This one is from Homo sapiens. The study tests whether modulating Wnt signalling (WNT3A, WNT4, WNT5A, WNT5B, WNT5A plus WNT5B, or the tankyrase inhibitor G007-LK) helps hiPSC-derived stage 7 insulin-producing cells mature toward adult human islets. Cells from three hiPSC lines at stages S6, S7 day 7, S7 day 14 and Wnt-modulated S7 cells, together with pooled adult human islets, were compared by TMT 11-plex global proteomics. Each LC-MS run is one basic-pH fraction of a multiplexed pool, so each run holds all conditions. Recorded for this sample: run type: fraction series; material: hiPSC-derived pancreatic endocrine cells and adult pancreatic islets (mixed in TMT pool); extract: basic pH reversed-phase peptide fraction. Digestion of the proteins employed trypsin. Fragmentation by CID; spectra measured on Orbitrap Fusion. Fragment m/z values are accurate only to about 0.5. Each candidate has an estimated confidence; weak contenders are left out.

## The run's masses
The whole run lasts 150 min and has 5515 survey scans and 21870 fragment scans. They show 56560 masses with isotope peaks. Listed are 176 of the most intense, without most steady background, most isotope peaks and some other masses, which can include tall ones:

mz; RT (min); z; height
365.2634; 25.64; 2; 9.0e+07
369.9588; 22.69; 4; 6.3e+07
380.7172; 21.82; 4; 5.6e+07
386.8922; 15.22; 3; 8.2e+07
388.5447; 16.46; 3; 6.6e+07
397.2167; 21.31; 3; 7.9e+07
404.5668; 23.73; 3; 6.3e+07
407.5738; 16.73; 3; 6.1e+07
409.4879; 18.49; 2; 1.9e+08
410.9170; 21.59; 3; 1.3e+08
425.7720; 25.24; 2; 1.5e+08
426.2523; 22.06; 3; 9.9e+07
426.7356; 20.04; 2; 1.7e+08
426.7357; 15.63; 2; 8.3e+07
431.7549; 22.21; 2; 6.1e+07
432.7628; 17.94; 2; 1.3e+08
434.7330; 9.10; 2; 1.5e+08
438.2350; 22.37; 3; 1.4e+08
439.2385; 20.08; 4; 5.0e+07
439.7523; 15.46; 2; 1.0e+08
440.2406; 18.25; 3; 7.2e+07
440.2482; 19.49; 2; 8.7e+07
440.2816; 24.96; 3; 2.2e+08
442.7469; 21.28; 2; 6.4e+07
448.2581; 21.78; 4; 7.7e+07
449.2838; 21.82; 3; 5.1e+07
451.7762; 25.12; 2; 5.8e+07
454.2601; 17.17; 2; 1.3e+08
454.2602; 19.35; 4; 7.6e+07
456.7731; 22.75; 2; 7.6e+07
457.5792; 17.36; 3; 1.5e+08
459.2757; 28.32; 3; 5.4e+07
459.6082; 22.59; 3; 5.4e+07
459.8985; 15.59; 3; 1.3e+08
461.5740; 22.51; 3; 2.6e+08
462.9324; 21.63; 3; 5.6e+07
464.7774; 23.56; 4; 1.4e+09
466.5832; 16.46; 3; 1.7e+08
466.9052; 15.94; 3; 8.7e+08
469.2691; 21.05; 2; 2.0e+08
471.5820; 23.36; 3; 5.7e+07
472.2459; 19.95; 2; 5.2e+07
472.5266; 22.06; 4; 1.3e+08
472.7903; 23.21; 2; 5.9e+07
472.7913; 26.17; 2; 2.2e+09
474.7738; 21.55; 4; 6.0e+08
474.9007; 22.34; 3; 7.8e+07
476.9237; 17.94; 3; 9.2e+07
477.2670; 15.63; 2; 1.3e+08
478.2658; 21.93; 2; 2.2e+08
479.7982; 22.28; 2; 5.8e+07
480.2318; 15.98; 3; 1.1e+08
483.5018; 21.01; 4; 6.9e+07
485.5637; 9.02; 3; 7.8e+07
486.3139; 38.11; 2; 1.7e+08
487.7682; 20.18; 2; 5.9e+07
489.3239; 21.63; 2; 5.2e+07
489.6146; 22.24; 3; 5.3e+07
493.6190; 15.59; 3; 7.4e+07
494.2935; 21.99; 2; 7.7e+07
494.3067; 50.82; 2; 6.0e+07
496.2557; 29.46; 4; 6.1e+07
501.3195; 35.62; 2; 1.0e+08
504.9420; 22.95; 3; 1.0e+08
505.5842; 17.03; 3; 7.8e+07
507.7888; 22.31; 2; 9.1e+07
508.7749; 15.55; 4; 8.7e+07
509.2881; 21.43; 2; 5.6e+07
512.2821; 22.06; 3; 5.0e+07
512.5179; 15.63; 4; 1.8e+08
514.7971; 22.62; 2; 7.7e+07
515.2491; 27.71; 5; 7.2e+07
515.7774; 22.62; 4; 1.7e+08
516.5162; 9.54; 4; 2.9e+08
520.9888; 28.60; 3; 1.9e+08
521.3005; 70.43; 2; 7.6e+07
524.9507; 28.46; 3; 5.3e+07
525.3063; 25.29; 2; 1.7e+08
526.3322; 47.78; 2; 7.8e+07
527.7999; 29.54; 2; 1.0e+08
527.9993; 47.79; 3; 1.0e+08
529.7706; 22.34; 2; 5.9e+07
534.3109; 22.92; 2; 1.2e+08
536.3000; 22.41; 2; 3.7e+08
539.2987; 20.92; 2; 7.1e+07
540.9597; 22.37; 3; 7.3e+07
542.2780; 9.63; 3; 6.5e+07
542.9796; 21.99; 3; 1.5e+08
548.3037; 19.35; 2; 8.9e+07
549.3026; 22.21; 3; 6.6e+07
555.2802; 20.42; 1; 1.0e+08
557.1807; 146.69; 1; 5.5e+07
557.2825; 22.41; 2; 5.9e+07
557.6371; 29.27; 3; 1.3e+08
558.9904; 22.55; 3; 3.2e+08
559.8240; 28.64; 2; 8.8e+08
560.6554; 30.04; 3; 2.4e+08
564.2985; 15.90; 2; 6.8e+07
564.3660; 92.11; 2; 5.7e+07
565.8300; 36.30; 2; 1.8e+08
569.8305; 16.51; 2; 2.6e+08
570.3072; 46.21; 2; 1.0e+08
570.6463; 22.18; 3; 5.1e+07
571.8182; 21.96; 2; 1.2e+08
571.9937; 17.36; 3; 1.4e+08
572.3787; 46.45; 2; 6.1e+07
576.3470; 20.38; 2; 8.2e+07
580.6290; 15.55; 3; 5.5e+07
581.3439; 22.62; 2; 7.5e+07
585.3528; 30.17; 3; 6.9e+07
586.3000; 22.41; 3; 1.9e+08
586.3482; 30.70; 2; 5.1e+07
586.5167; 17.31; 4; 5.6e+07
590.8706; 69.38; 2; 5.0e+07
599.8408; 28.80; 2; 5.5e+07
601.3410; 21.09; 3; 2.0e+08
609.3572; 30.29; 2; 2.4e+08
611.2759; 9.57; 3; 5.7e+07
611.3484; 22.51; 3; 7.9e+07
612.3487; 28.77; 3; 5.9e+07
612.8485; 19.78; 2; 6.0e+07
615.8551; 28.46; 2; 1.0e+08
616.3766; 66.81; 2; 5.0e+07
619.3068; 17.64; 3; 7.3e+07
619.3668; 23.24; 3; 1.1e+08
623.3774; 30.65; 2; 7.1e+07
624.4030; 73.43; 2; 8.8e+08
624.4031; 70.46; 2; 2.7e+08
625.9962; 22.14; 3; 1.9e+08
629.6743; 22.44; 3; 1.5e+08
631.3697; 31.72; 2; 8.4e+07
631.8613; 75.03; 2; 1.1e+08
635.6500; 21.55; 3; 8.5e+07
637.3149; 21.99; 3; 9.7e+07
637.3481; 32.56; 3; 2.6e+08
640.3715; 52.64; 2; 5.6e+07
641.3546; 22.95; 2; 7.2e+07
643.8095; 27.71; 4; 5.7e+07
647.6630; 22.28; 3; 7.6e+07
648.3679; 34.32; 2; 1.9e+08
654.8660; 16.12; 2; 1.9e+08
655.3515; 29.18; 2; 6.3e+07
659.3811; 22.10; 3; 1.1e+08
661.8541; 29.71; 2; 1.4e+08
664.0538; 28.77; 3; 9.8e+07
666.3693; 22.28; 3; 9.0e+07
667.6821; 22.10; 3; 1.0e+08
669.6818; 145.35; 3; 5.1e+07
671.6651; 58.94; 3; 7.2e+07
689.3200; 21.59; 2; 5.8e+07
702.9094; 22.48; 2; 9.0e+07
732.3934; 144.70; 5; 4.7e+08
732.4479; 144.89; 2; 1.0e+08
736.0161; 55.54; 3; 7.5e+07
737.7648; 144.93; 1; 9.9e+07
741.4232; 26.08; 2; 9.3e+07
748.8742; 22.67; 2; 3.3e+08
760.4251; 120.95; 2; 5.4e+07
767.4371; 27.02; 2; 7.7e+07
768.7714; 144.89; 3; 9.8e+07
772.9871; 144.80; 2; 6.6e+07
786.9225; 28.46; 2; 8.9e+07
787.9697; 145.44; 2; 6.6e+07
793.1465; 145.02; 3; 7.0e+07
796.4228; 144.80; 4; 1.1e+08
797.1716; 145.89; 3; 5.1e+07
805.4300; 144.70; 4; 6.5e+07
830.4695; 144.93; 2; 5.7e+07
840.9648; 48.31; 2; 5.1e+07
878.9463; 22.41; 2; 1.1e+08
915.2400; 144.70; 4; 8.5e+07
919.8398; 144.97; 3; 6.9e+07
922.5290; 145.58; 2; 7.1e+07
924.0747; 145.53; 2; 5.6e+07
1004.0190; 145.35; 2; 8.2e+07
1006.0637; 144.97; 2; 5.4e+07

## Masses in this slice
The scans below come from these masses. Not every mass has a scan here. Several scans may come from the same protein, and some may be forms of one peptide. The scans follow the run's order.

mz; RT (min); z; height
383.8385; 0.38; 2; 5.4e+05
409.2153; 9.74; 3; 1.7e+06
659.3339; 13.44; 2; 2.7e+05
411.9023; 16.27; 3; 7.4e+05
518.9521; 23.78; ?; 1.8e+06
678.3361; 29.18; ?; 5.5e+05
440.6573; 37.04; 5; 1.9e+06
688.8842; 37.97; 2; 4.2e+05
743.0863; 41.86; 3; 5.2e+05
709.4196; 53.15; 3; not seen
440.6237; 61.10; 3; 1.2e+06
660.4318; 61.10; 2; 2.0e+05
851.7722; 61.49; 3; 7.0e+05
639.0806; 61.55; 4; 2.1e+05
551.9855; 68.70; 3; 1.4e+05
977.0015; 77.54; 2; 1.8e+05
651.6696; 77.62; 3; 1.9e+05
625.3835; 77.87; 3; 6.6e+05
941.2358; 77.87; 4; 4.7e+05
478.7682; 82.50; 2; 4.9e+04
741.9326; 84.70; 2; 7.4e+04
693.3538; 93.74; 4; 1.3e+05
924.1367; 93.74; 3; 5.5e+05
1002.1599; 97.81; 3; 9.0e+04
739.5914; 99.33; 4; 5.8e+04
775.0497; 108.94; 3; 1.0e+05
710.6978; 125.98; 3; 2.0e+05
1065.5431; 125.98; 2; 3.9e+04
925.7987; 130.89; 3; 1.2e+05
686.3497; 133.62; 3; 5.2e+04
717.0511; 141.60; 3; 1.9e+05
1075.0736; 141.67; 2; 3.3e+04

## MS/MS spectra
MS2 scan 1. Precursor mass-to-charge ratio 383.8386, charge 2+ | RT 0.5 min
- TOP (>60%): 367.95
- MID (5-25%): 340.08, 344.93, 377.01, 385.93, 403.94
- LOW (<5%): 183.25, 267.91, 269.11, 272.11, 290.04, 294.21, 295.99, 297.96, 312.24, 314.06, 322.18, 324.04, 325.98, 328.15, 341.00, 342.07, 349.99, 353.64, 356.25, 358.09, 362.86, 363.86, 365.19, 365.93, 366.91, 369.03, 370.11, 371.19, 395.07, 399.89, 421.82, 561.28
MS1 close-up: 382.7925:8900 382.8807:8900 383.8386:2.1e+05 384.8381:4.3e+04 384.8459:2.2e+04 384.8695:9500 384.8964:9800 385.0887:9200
Peptide call: no reliable match

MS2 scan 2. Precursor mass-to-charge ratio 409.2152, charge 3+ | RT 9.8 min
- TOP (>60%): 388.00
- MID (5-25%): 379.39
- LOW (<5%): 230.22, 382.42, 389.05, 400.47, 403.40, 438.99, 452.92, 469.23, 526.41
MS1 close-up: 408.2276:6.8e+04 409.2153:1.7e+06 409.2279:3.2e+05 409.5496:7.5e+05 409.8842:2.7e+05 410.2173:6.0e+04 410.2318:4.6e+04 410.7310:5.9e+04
Peptide call: (+229.16)-RAGAGDFM(+15.99)R
Chance of being right: 0.90
Close rivals: nothing close
Source protein: Peptidyl-prolyl cis-trans isomerase FKBP10 (FKBP10, Q96AY3)
Interpreted peaks:
b6(2+): 379.39
precursor-H2O(3+): 403.40
b8(2+): 526.41
y3: 469.23

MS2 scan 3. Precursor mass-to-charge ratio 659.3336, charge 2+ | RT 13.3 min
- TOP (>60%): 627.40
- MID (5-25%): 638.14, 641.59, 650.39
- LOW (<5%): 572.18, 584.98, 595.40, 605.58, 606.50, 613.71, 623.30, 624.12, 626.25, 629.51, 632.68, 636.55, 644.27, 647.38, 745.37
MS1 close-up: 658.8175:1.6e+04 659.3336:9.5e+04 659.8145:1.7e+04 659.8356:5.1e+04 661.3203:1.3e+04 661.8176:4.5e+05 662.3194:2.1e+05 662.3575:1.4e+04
Peptide call: (+229.16)-AVC(+57.02)GQPGM(+15.99)PR
Chance of being right: 0.60
Close rivals: nothing close
Source protein: Carbohydrate sulfotransferase 14 (CHST14, Q8NCH0), if the peptide is right
Interpreted peaks:
precursor-H2O(2+): 650.39

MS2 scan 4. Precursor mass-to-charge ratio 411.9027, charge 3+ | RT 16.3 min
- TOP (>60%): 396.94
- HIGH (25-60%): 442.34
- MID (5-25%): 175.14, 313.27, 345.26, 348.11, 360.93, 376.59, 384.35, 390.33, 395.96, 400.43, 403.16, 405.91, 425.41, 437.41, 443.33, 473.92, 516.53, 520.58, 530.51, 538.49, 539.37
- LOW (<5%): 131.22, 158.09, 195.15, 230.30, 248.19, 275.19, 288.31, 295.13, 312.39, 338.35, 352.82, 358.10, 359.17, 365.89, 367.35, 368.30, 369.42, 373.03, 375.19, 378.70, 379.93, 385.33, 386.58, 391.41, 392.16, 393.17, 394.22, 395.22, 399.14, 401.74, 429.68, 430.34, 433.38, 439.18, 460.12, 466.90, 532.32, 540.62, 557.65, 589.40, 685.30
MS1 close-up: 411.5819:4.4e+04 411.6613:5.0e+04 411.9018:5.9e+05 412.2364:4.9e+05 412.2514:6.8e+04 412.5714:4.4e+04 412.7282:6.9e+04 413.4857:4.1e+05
Peptide call: (+229.16)-YRGADGPLR
Chance of being right: 0.98
Close rivals: nothing close
Source protein: Choline dehydrogenase, mitochondrial (CHDH, Q8NE62)
Interpreted peaks:
b5(2+): 396.94
y4: 442.34
b8(2+): 530.51
precursor-H2O(3+): 405.91
b6(2+): 425.41
b7(2+): 473.92
y1: 175.14
y4+i: 443.33
b1: 393.17

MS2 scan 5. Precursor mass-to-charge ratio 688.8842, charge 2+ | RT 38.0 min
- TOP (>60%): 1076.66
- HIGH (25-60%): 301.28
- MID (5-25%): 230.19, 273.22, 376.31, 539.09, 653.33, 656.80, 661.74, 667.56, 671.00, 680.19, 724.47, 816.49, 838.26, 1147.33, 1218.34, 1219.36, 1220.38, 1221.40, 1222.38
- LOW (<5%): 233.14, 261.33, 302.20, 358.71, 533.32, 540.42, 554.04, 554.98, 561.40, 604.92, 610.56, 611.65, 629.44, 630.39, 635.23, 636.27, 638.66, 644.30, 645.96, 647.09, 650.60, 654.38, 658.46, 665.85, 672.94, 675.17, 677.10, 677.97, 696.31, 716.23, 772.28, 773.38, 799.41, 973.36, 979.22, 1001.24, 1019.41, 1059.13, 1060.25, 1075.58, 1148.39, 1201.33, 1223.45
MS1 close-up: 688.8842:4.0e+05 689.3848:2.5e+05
Peptide call: (+229.16)-APYYNYK(+229.16)
Chance of being right: 0.99
Close rivals: nothing close
Source protein: Di-N-acetylchitobiase (CTBS, Q01459)
Interpreted peaks:
y6: 1076.66
b1: 301.28
y6(2+): 539.09
precursor-H2O(2+): 680.19
y4: 816.49
y3: 653.33
a1: 273.22
y1: 376.31
b4: 724.47
b3: 561.40
y3+i: 654.38
a3: 533.32

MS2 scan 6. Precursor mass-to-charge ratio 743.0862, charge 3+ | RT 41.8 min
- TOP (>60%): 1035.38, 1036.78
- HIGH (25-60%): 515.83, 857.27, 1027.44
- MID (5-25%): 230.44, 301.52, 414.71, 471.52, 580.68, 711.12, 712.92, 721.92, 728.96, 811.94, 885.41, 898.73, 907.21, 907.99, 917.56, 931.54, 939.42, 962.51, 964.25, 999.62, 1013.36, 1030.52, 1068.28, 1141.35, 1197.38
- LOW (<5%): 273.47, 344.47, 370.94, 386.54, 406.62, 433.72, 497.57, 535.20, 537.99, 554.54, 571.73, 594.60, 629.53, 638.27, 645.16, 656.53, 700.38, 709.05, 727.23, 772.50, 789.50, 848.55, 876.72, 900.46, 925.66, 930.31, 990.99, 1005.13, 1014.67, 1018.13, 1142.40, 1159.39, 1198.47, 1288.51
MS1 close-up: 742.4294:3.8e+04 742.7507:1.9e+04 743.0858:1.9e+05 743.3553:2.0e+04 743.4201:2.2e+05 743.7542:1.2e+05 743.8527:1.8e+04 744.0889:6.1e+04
Peptide call: (+229.16)-AITPQAQEELQK(+229.16)QER
Chance of being right: 0.99
Close rivals: nothing close
Source protein: A-kinase anchor protein 12 (AKAP12, Q02952)
Interpreted peaks:
b14(2+): 1027.44
b3: 515.83
y12(2+): 857.27
y14(2+): 964.25
b12(2+) or y13-H2O(2+): 898.73
y7(2+): 580.68
b2: 414.71
b11-H2O(2+): 711.12
b6: 811.94
b1: 301.52
b8(2+): 535.20
y8(2+): 645.16
a1: 273.47

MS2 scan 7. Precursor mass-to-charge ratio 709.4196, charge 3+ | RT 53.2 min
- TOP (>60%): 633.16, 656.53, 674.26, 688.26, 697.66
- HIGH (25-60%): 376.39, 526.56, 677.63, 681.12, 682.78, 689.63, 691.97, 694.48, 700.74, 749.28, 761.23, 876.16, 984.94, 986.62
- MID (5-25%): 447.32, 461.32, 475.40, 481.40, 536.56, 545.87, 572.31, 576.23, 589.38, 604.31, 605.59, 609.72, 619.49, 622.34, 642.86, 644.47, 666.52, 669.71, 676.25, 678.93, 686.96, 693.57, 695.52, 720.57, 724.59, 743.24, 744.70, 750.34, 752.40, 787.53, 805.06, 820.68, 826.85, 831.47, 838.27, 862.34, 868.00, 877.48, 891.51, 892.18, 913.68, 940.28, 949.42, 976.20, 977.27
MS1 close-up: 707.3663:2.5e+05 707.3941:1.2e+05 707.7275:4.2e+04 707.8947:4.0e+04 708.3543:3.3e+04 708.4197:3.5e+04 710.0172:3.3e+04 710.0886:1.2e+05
Peptide call: (+229.16)-ATK(+229.16)YEVNIGSSAAK(+229.16)
Chance of being right: 0.99
Close rivals: nothing close
Source protein: Protocadherin Fat 1 (FAT1, Q14517)
Interpreted peaks:
b7(2+): 633.16
b10(2+): 761.23
b8(2+): 689.63
y5: 691.97
y6: 749.28
y7: 862.34
b11(2+): 805.06
y6+i: 750.34

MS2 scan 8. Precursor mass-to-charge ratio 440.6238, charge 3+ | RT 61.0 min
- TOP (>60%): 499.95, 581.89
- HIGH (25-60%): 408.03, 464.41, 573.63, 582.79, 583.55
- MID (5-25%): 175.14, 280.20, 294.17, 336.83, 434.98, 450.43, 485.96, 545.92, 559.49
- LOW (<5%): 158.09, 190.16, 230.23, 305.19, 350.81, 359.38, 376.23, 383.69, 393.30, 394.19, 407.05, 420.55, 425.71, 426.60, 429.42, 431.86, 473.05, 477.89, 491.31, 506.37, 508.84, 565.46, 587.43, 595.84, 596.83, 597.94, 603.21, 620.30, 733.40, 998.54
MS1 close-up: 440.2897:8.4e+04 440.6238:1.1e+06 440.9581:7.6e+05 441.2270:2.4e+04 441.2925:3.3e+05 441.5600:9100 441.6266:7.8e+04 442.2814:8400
Peptide call: (+229.16)-K(+229.16)LNLAFR
Chance of being right: 0.99
Close rivals: nothing close
Source protein: YTH domain-containing protein 1 (YTHDC1, Q96MU7)
Interpreted peaks:
b5(2+): 499.95
b6(2+): 573.63
b4(2+): 464.41
b3(2+): 408.03
precursor-H2O(3+): 434.98
a1: 559.49
y1: 175.14
b1(2+): 294.17
b2(2+): 350.81
y6: 733.40
y5: 620.30
y2-NH3: 305.19
y1-NH3: 158.09
y4: 506.37
y3: 393.30

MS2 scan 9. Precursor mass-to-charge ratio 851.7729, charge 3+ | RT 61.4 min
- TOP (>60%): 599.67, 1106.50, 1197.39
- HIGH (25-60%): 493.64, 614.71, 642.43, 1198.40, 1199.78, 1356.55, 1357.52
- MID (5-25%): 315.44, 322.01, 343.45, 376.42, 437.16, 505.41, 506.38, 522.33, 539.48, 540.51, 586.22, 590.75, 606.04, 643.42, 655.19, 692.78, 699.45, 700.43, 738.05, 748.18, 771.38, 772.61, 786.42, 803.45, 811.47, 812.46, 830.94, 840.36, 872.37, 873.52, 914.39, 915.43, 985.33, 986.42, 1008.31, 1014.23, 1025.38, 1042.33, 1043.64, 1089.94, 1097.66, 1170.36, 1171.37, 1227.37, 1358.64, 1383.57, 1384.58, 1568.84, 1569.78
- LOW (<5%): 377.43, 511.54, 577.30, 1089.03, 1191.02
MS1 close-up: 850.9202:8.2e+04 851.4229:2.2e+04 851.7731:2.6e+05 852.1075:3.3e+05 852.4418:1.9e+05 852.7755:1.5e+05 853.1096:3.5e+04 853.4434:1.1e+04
Peptide call: (+229.16)-LPVC(+57.02)SQQQGEPDLTEHEK(+229.16)
Chance of being right: 0.99
Close rivals: nothing close
Source protein: Coiled-coil domain-containing protein 97 (CCDC97, Q96F63)
Interpreted peaks:
y8(2+): 599.67
y17(2+): 1106.50
y8: 1197.39
y8+i: 1198.40
b10: 1356.55
b10+i: 1357.52
y6(2+): 493.64
y3: 642.43
b9(2+): 614.71
b3: 539.48
y5: 872.37
y2: 505.41
b4: 699.45
y10(2+): 692.78
b6: 914.39
b7: 1042.33
b1: 343.45
y1: 376.42
b17(2+): 1089.94
y4: 771.38
b16(2+) or b7-NH3: 1025.38
y10: 1383.57
b5: 786.42
y10+i: 1384.58
y5+i: 873.52
y3(2+): 322.01
y17(3+): 738.05
b4+i: 700.43
y3+i: 643.42
b12+i: 1569.78
y15(2+): 1008.31
b6+i: 915.43
b3+i: 540.51
b12: 1568.84
a1: 315.44
y12-H2O(2+): 811.47
y2+i: 506.38
y1+i: 377.43
a3: 511.54

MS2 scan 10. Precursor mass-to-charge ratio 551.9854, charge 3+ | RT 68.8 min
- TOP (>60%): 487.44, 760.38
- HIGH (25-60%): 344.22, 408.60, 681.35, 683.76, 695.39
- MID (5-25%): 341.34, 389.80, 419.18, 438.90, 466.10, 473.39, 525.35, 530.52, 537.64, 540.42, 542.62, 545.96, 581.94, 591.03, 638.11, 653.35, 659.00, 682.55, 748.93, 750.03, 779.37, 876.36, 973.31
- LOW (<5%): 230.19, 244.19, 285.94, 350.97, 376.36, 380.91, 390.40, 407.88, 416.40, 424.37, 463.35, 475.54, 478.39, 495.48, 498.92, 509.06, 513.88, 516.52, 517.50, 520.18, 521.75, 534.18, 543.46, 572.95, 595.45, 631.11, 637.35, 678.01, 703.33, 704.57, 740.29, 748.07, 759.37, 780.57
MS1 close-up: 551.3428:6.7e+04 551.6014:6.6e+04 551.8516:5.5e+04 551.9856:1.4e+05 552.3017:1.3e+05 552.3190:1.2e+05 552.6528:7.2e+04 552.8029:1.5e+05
Peptide call: (+229.16)-WHQPPPSPLPLR
Chance of being right: 0.98
Close rivals: nothing close
Source protein: Male-specific lethal 1 homolog (MSL1, Q68DK7)
Interpreted peaks:
y9(2+): 487.44
b4-H2O: 760.38
b3: 681.35
b10(2+): 683.76
b3(2+): 341.34
b3+i: 682.55
y8(2+): 438.90
b7(2+): 530.52
y7: 779.37
precursor-H2O(3+): 545.96
y8: 876.36
a2: 525.35
a3: 653.35
y5: 595.45

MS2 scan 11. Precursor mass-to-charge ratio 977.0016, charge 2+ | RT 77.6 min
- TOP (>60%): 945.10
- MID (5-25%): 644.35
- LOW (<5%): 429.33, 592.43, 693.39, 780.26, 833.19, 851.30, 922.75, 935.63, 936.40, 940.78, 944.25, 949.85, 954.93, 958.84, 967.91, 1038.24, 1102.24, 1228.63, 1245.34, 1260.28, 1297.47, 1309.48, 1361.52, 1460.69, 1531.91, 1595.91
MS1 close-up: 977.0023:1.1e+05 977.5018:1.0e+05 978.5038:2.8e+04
Peptide call: (+229.16)-QAYTSAPM(+15.99)VDNELLR
Chance of being right: 0.99
Close rivals: nothing close
Source protein: Zinc finger CCCH domain-containing protein 13 (ZC3H13, Q5T200)
Interpreted peaks:
y5: 644.35
b6: 851.30
b10: 1309.48
y9: 1102.24
b3: 592.43

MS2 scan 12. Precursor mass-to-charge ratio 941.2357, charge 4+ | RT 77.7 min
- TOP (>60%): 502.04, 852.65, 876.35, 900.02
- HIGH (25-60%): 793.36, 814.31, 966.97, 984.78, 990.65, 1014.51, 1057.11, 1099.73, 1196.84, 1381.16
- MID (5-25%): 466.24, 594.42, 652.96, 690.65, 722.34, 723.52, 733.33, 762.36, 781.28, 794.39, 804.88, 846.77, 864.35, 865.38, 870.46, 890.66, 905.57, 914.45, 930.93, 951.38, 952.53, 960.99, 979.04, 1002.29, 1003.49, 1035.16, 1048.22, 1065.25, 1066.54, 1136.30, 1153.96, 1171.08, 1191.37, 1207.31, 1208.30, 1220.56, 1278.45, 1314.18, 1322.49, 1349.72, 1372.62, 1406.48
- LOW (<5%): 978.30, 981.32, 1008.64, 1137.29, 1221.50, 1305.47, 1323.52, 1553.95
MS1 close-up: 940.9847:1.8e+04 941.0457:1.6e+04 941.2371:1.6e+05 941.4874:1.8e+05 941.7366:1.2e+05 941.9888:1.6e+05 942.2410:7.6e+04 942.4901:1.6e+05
Peptide call: (+229.16)-RQSGQTDPLQK(+229.16)EELQSGVDAANSAAQQYQR
Chance of being right: 0.99
Close rivals: nothing close
Source protein: Ras GTPase-activating-like protein IQGAP1 (IQGAP1, P46940)
Interpreted peaks:
b7(2+): 502.04
b19(3+): 852.65
b21(3+): 900.02
b20(3+): 876.35
y23(2+): 1381.16
b25(3+): 1014.51
b23(3+): 966.97
b24(3+): 990.65
b18(3+): 814.31
b26(3+): 1057.11
b29(3+): 1196.84
y6: 793.36
y7: 864.35
y5: 722.34
b19(2+): 1278.45
y8: 951.38
b15(3+): 733.33
b20(2+): 1314.18
b28(3+): 1153.96
b17(3+): 781.28
b18(2+): 1220.56
y12: 1322.49
y4: 594.42
y8+i: 952.53
y6+i: 794.39
y3: 466.24
b17(2+): 1171.08
y7+i: 865.38
y5+i: 723.52
b22(2+): 1406.48
b14(2+): 1035.16
b6-NH3: 870.46
y12+i: 1323.52

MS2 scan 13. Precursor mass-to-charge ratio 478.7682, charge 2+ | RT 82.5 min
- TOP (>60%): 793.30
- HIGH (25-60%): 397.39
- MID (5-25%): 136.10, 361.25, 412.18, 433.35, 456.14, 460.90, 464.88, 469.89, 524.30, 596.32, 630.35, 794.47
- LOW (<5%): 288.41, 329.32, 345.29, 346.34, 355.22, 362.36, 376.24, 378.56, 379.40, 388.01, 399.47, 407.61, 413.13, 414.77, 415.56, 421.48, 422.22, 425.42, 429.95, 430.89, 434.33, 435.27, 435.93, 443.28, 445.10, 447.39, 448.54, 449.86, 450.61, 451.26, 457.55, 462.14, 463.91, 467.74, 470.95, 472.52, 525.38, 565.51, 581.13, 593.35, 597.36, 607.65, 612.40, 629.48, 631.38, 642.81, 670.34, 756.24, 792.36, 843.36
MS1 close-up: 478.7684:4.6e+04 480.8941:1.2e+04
Peptide call: no reliable match

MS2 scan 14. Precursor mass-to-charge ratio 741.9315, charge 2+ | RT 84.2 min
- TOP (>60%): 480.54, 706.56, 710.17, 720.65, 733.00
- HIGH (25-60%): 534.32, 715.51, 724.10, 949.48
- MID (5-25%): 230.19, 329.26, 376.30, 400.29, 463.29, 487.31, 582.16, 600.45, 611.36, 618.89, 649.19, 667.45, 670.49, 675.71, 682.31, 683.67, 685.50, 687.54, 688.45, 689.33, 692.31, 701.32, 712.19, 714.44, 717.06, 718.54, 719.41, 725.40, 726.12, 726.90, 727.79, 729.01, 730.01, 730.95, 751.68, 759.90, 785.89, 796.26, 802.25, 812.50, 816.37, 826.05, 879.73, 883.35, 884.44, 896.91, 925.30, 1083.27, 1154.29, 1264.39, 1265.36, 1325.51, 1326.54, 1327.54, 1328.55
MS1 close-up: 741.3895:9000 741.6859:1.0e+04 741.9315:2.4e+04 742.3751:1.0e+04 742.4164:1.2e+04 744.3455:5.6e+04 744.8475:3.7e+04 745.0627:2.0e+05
Peptide call: (+229.16)-VASISFDASK(+229.16)
Chance of being right: 0.99
Close rivals: nothing close
Source protein: Transmembrane protein 131 (TMEM131, Q92545)
Interpreted peaks:
precursor-H2O(2+): 733.00
b7: 949.48
y3: 534.32
y1: 376.30
y6: 883.35
y4: 649.19
b4: 600.45
b1: 329.26
b5: 687.54
b3: 487.31
b2: 400.29
y5: 796.26
y6+i: 884.44
y2: 463.29
b4-H2O: 582.16
b5-NH3: 670.49
b6-H2O: 816.37

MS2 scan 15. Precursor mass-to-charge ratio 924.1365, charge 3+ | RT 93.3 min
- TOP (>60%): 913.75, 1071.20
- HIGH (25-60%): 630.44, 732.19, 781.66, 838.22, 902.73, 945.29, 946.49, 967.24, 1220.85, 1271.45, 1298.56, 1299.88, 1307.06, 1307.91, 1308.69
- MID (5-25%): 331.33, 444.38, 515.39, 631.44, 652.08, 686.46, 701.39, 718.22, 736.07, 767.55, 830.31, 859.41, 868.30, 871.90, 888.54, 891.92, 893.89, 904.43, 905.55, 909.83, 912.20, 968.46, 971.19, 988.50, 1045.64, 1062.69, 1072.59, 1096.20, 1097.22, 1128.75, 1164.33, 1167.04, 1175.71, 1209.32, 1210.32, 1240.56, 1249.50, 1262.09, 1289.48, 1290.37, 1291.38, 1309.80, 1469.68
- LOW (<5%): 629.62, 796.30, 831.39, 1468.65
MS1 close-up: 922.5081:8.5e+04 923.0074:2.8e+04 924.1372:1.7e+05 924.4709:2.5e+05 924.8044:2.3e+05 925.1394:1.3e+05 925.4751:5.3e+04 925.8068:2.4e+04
Peptide call: (+229.16)-TLADAEDK(+229.16)C(+57.02)VIEGNNC(+57.02)TFVR
Chance of being right: 0.99
Close rivals: nothing close
Source protein: Poly(A) RNA polymerase, mitochondrial (MTPAP, Q9NVV4)
Interpreted peaks:
y16(2+): 1071.20
y13(2+): 913.75
b4: 630.44
y11: 1308.69
b11(2+): 838.22
b7: 945.29
b10(2+): 781.66
b12(2+): 902.73
b9(2+): 732.19
y8: 967.24
b19(2+): 1298.56
y19(2+): 1220.85
b7+i: 946.49
y14(2+): 971.19
y18(2+): 1164.33
b12-NH3(2+) or b12-H2O(2+): 893.89
y11+i: 1309.80
y9: 1096.20
y10: 1209.32
y17(2+): 1128.75
b4+i: 631.44
y10+i: 1210.32
b6: 830.31
y9+i: 1097.22
b8(2+): 652.08
b18(2+): 1249.50
b19-H2O(2+): 1289.48
b3: 515.39
b17(2+): 1175.71
b2: 444.38
y13-H2O(2+): 904.43
b5: 701.39
b6+i: 831.39
y12: 1468.65
y6: 796.30

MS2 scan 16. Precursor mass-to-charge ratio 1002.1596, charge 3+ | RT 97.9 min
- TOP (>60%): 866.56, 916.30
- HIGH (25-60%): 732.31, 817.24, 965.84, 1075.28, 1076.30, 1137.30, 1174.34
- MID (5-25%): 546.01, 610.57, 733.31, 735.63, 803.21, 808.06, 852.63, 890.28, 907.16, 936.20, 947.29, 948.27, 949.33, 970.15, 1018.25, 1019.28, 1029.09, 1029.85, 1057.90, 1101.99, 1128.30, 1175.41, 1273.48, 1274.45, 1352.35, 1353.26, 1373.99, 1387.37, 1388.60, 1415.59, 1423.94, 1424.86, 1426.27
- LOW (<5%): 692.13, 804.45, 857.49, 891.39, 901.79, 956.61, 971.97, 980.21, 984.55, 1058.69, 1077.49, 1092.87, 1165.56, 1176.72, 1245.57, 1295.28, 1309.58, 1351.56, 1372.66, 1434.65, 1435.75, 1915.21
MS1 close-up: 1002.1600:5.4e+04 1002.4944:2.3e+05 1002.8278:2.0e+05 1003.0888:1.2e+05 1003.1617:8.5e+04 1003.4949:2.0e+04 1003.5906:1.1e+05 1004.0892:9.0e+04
Peptide call: (+229.16)-ASAGSESRDEYSYVVVGAGSAGC(+57.02)VLAGR
Chance of being right: 0.99
Close rivals: nothing close
Source protein: Choline dehydrogenase, mitochondrial (CHDH, Q8NE62)
Interpreted peaks:
b15(2+): 916.30
b14(2+): 866.56
b16(2+): 965.84
y22(2+) or b21(2+): 1137.30
b13(2+): 817.24
y12: 1075.28
y12+i: 1076.30
y13: 1174.34
y7 or b6: 732.31
y10: 947.29
y14 or y25(2+): 1273.48
y8: 803.21
y13+i: 1175.41
b18(2+): 1029.85
b9(2+): 546.01
y10+i: 948.27
b12(2+): 735.63
y11: 1018.25
b19(2+): 1057.90
b26(2+): 1387.37
y27(2+): 1352.35
b27(2+): 1415.59
y9: 890.28
y11+i: 1019.28
b24(2+): 1295.28
y15: 1372.66
b22(2+): 1165.56
y9+i: 891.39
b25(2+): 1351.56

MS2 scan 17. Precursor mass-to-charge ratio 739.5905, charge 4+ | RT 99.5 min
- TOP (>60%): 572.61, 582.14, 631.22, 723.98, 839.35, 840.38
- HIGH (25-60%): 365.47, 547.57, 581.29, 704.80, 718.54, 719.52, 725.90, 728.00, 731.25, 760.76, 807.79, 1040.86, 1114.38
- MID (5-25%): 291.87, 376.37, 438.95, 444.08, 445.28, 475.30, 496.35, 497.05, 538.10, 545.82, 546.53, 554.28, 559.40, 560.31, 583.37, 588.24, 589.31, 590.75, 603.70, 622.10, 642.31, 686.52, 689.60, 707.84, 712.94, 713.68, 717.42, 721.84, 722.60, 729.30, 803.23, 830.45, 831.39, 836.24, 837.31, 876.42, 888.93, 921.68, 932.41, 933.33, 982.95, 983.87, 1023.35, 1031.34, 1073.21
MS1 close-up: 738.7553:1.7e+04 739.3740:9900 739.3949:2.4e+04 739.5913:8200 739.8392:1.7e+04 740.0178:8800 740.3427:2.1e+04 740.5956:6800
Peptide call: (+229.16)-SQHFFDTSVPLM(+15.99)DDGDDNTLYHR
Chance of being right: 0.99
Close rivals: nothing close
Source protein: Isoform A of Syntaxin-16 (STX16, O14662-2) (or a close relative)
Interpreted peaks:
y14(2+): 839.35
b3: 582.14
y18(2+): 1040.86
y19(2+): 1114.38
b4(2+): 365.47
b6(2+): 496.35
b5: 876.42
b14(2+): 933.33
b5(2+): 438.95
b4: 729.30
b3(2+): 291.87
y3: 475.30
y4: 588.24
y17(2+): 982.95
y16(2+): 932.41
y9(2+): 545.82
y15(2+): 888.93
y16(3+): 622.10
y6: 803.23

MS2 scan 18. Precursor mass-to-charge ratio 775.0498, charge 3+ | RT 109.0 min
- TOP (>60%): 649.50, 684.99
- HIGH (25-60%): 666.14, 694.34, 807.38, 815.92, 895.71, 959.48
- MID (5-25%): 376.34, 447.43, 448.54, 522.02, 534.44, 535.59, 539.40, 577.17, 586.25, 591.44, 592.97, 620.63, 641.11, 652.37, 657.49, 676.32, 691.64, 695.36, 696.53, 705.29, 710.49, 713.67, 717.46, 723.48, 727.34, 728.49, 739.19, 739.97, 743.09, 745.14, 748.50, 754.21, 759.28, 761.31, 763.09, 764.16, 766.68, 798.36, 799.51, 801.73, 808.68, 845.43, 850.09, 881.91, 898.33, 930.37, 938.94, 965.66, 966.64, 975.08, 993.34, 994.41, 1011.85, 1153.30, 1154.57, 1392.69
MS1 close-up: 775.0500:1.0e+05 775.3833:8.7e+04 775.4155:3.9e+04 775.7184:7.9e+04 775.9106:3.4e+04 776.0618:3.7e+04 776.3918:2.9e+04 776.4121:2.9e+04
Peptide call: (+229.16)-SHTGDAPFQC(+57.02)WLC(+57.02)SAK(+229.16)
Chance of being right: 0.99
Close rivals: nothing close
Source protein: Isoform 6 of Zinc finger protein 64 (ZFP64, Q9NTW7-4) (or a close relative)
Interpreted peaks:
y4: 694.34
b10(2+): 666.14
y5: 807.38
b13(2+): 895.71
b11(2+): 759.28
b9(2+): 586.25
y3: 534.44
b6: 798.36
y4+i: 695.36
y1: 376.34
y2: 447.43
b5: 727.34
b15-H2O(2+): 965.66
b14(2+): 938.94
b5+i: 728.49
b8(2+): 522.02
y3+i: 535.59

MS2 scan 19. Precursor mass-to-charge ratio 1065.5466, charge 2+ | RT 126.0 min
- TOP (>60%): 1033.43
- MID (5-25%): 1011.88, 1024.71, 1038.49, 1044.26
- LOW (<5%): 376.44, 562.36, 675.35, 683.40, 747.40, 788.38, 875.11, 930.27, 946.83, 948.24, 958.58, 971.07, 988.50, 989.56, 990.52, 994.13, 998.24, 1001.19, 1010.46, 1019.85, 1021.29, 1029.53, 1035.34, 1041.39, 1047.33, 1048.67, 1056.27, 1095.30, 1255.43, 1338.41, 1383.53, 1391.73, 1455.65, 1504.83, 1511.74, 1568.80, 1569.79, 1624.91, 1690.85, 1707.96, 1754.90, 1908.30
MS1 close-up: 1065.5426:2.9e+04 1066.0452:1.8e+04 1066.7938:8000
Peptide call: (+229.16)-EM(+15.99)LQQC(+57.02)FC(+57.02)IIGEK(+229.16)
Chance of being right: 0.90
Close rivals: nothing close
Source protein: Caspase activity and apoptosis inhibitor 1 (CAAP1, Q9H8G2)
Interpreted peaks:
y3: 562.36
b10: 1568.80
b6: 1035.34
y9: 1383.53
y8: 1255.43
y4: 675.35
b10+i: 1569.79

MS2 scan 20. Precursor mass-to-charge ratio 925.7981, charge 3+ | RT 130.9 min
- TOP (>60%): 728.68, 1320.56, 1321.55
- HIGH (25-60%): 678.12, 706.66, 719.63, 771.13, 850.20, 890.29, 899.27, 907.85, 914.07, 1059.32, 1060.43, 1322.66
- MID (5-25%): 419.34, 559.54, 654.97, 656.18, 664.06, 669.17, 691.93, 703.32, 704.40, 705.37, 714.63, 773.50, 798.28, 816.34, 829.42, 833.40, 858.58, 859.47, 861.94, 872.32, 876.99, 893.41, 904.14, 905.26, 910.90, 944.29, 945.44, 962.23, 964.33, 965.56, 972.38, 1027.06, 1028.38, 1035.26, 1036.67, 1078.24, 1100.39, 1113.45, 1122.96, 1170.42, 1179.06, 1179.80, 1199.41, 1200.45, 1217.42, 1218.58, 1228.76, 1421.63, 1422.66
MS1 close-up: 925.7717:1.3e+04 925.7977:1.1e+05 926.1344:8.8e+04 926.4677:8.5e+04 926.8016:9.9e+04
Peptide call: (+229.16)-ESIGSLQN(+0.98)GTHTPSTAMETAIPFR
Chance of being right: 0.85
Close rivals: (+229.16)-ESIGSLQ(+0.98)NGTHTPSTAMETAIPFR (prob. 0.05)
Localization is not certain.
Source protein: Poly(A) RNA polymerase, mitochondrial (MTPAP, Q9NVV4)
Interpreted peaks (top candidate):
y12: 1320.56
y12+i: 1321.55
b12(2+): 728.68
b8: 1059.32
b11(2+): 678.12
b8+i: 1060.43
b7: 944.29
b21(2+): 1179.06
y3: 419.34
b18(2+): 1036.67
y13: 1421.63
y13+i: 1422.66
b10: 1217.42
b6: 816.34
y6: 704.40
b7+i: 945.44
b20-H2O(2+): 1113.45
b10+i: 1218.58
y8: 964.33
b20(2+): 1122.96
y19(3+): 691.93
b15-H2O(2+): 861.94
b5: 703.32
y7: 833.40
y9: 1035.26
b6-H2O: 798.28
b10-H2O: 1199.41

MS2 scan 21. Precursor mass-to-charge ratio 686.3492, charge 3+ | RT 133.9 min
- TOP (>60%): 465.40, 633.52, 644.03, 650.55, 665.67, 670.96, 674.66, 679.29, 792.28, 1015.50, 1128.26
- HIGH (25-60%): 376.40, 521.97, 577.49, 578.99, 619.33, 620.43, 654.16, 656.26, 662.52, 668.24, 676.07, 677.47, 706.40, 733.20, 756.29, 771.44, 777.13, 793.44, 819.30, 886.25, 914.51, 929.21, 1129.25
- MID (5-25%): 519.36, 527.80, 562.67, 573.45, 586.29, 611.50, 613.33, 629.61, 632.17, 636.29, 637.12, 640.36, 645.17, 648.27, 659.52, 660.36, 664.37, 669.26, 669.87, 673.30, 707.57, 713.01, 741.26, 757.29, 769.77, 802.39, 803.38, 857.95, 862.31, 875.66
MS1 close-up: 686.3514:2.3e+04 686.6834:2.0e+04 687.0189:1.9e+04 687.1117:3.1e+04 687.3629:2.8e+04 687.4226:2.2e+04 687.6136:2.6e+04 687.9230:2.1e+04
Peptide call: (+229.16)-LLAEDDELHLC(+57.02)LAC(+57.02)R
Chance of being right: 0.99
Close rivals: nothing close
Source protein: 3-keto-steroid reductase/17-beta-hydroxysteroid dehydrogenase 7 (HSD17B7, P56937)
Interpreted peaks:
b9(2+): 633.52
y6: 792.28
b7: 1015.50
y5: 679.29
y10(2+): 644.03
y7(2+): 465.40
b6: 886.25
y8(2+): 521.97
y6+i: 793.44
b5: 771.44
y7: 929.21
b4: 656.26
b11(2+): 769.77
y14(2+): 857.95
y9(2+): 586.29
b13(2+): 862.31

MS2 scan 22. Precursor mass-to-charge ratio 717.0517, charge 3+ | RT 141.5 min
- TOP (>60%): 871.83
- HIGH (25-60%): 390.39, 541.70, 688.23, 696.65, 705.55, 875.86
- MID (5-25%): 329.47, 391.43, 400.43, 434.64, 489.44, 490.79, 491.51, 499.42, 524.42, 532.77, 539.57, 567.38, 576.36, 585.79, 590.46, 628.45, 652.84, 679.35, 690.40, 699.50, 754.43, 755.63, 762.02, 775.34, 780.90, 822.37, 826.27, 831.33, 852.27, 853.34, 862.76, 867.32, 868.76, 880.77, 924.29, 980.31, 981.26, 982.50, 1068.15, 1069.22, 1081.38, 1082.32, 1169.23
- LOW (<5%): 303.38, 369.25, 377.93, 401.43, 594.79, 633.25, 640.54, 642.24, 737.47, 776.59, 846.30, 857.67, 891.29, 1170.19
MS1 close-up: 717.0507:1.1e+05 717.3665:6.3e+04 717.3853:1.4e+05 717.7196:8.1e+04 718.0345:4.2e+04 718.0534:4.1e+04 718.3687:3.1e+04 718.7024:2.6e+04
Peptide call: (+229.16)-VPLSQLLTSEDM(+15.99)TVSQR
Chance of being right: 0.99
Close rivals: nothing close
Source protein: Extended synaptotagmin-2 (ESYT2, A0FGR8)
Interpreted peaks:
b14-H2O(2+): 871.83
y3: 390.39
b8(2+): 541.70
b5: 754.43
b6: 867.32
y8: 981.26
y7: 852.27
b14(2+): 880.77
b13(2+): 831.33
y8(2+): 491.51
b15(2+): 924.29
y9: 1068.15
y5: 590.46
y3+i: 391.43
y7+i: 853.34
y9+i: 1069.22

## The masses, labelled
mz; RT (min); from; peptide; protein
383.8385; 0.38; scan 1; unknown; -
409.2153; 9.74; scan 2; (+229.16)-RAGAGDFM(+15.99)R; FKBP10
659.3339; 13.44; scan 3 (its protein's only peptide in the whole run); (+229.16)-AVC(+57.02)GQPGM(+15.99)PR (uncertain); CHST14, if the peptide is right (rests on one peptide)
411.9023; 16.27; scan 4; (+229.16)-YRGADGPLR; CHDH
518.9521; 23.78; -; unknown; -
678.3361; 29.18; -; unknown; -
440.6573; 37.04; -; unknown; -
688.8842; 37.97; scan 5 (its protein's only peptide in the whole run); (+229.16)-APYYNYK(+229.16); CTBS (rests on one peptide)
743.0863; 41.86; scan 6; (+229.16)-AITPQAQEELQK(+229.16)QER; AKAP12
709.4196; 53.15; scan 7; (+229.16)-ATK(+229.16)YEVNIGSSAAK(+229.16); FAT1
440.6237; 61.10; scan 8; (+229.16)-K(+229.16)LNLAFR; YTHDC1
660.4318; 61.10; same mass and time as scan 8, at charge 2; (+229.16)-K(+229.16)LNLAFR; YTHDC1
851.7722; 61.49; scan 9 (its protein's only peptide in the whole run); (+229.16)-LPVC(+57.02)SQQQGEPDLTEHEK(+229.16); CCDC97 (rests on one peptide)
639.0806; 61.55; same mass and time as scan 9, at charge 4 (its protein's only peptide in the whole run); (+229.16)-LPVC(+57.02)SQQQGEPDLTEHEK(+229.16); CCDC97 (rests on one peptide)
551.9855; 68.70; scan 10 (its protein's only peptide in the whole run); (+229.16)-WHQPPPSPLPLR; MSL1 (rests on one peptide)
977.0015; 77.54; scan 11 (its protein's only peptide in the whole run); (+229.16)-QAYTSAPM(+15.99)VDNELLR; ZC3H13 (rests on one peptide)
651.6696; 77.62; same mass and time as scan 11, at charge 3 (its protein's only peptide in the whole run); (+229.16)-QAYTSAPM(+15.99)VDNELLR; ZC3H13 (rests on one peptide)
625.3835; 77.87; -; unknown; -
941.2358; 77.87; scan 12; (+229.16)-RQSGQTDPLQK(+229.16)EELQSGVDAANSAAQQYQR; IQGAP1
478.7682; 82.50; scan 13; unknown; -
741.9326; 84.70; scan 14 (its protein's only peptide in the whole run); (+229.16)-VASISFDASK(+229.16); TMEM131 (rests on one peptide)
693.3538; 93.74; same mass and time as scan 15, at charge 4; (+229.16)-TLADAEDK(+229.16)C(+57.02)VIEGNNC(+57.02)TFVR; MTPAP
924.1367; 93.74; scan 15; (+229.16)-TLADAEDK(+229.16)C(+57.02)VIEGNNC(+57.02)TFVR; MTPAP
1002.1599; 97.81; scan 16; (+229.16)-ASAGSESRDEYSYVVVGAGSAGC(+57.02)VLAGR; CHDH
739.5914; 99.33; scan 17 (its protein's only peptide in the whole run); (+229.16)-SQHFFDTSVPLM(+15.99)DDGDDNTLYHR; STX16 (or a close relative) (rests on one peptide)
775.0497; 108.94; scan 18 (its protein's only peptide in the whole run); (+229.16)-SHTGDAPFQC(+57.02)WLC(+57.02)SAK(+229.16); ZFP64 (or a close relative) (rests on one peptide)
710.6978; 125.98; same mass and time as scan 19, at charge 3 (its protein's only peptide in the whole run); (+229.16)-EM(+15.99)LQQC(+57.02)FC(+57.02)IIGEK(+229.16); CAAP1 (rests on one peptide)
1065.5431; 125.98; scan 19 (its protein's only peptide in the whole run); (+229.16)-EM(+15.99)LQQC(+57.02)FC(+57.02)IIGEK(+229.16); CAAP1 (rests on one peptide)
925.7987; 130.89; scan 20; (+229.16)-ESIGSLQN(+0.98)GTHTPSTAMETAIPFR (site uncertain); MTPAP
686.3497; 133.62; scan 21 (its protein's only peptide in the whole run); (+229.16)-LLAEDDELHLC(+57.02)LAC(+57.02)R; HSD17B7 (rests on one peptide)
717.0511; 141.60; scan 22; (+229.16)-VPLSQLLTSEDM(+15.99)TVSQR; ESYT2
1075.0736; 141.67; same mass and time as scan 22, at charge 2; (+229.16)-VPLSQLLTSEDM(+15.99)TVSQR; ESYT2

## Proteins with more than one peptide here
- Scans 4 and 16: 2 peptides of Choline dehydrogenase, mitochondrial (CHDH, Q8NE62). These scans cover residues 31-58 and 180-188 of its 594 residues.
- Scans 15 and 20: 2 peptides of Poly(A) RNA polymerase, mitochondrial (MTPAP, Q9NVV4). These scans cover residues 122-145 and 404-423 of its 582 residues.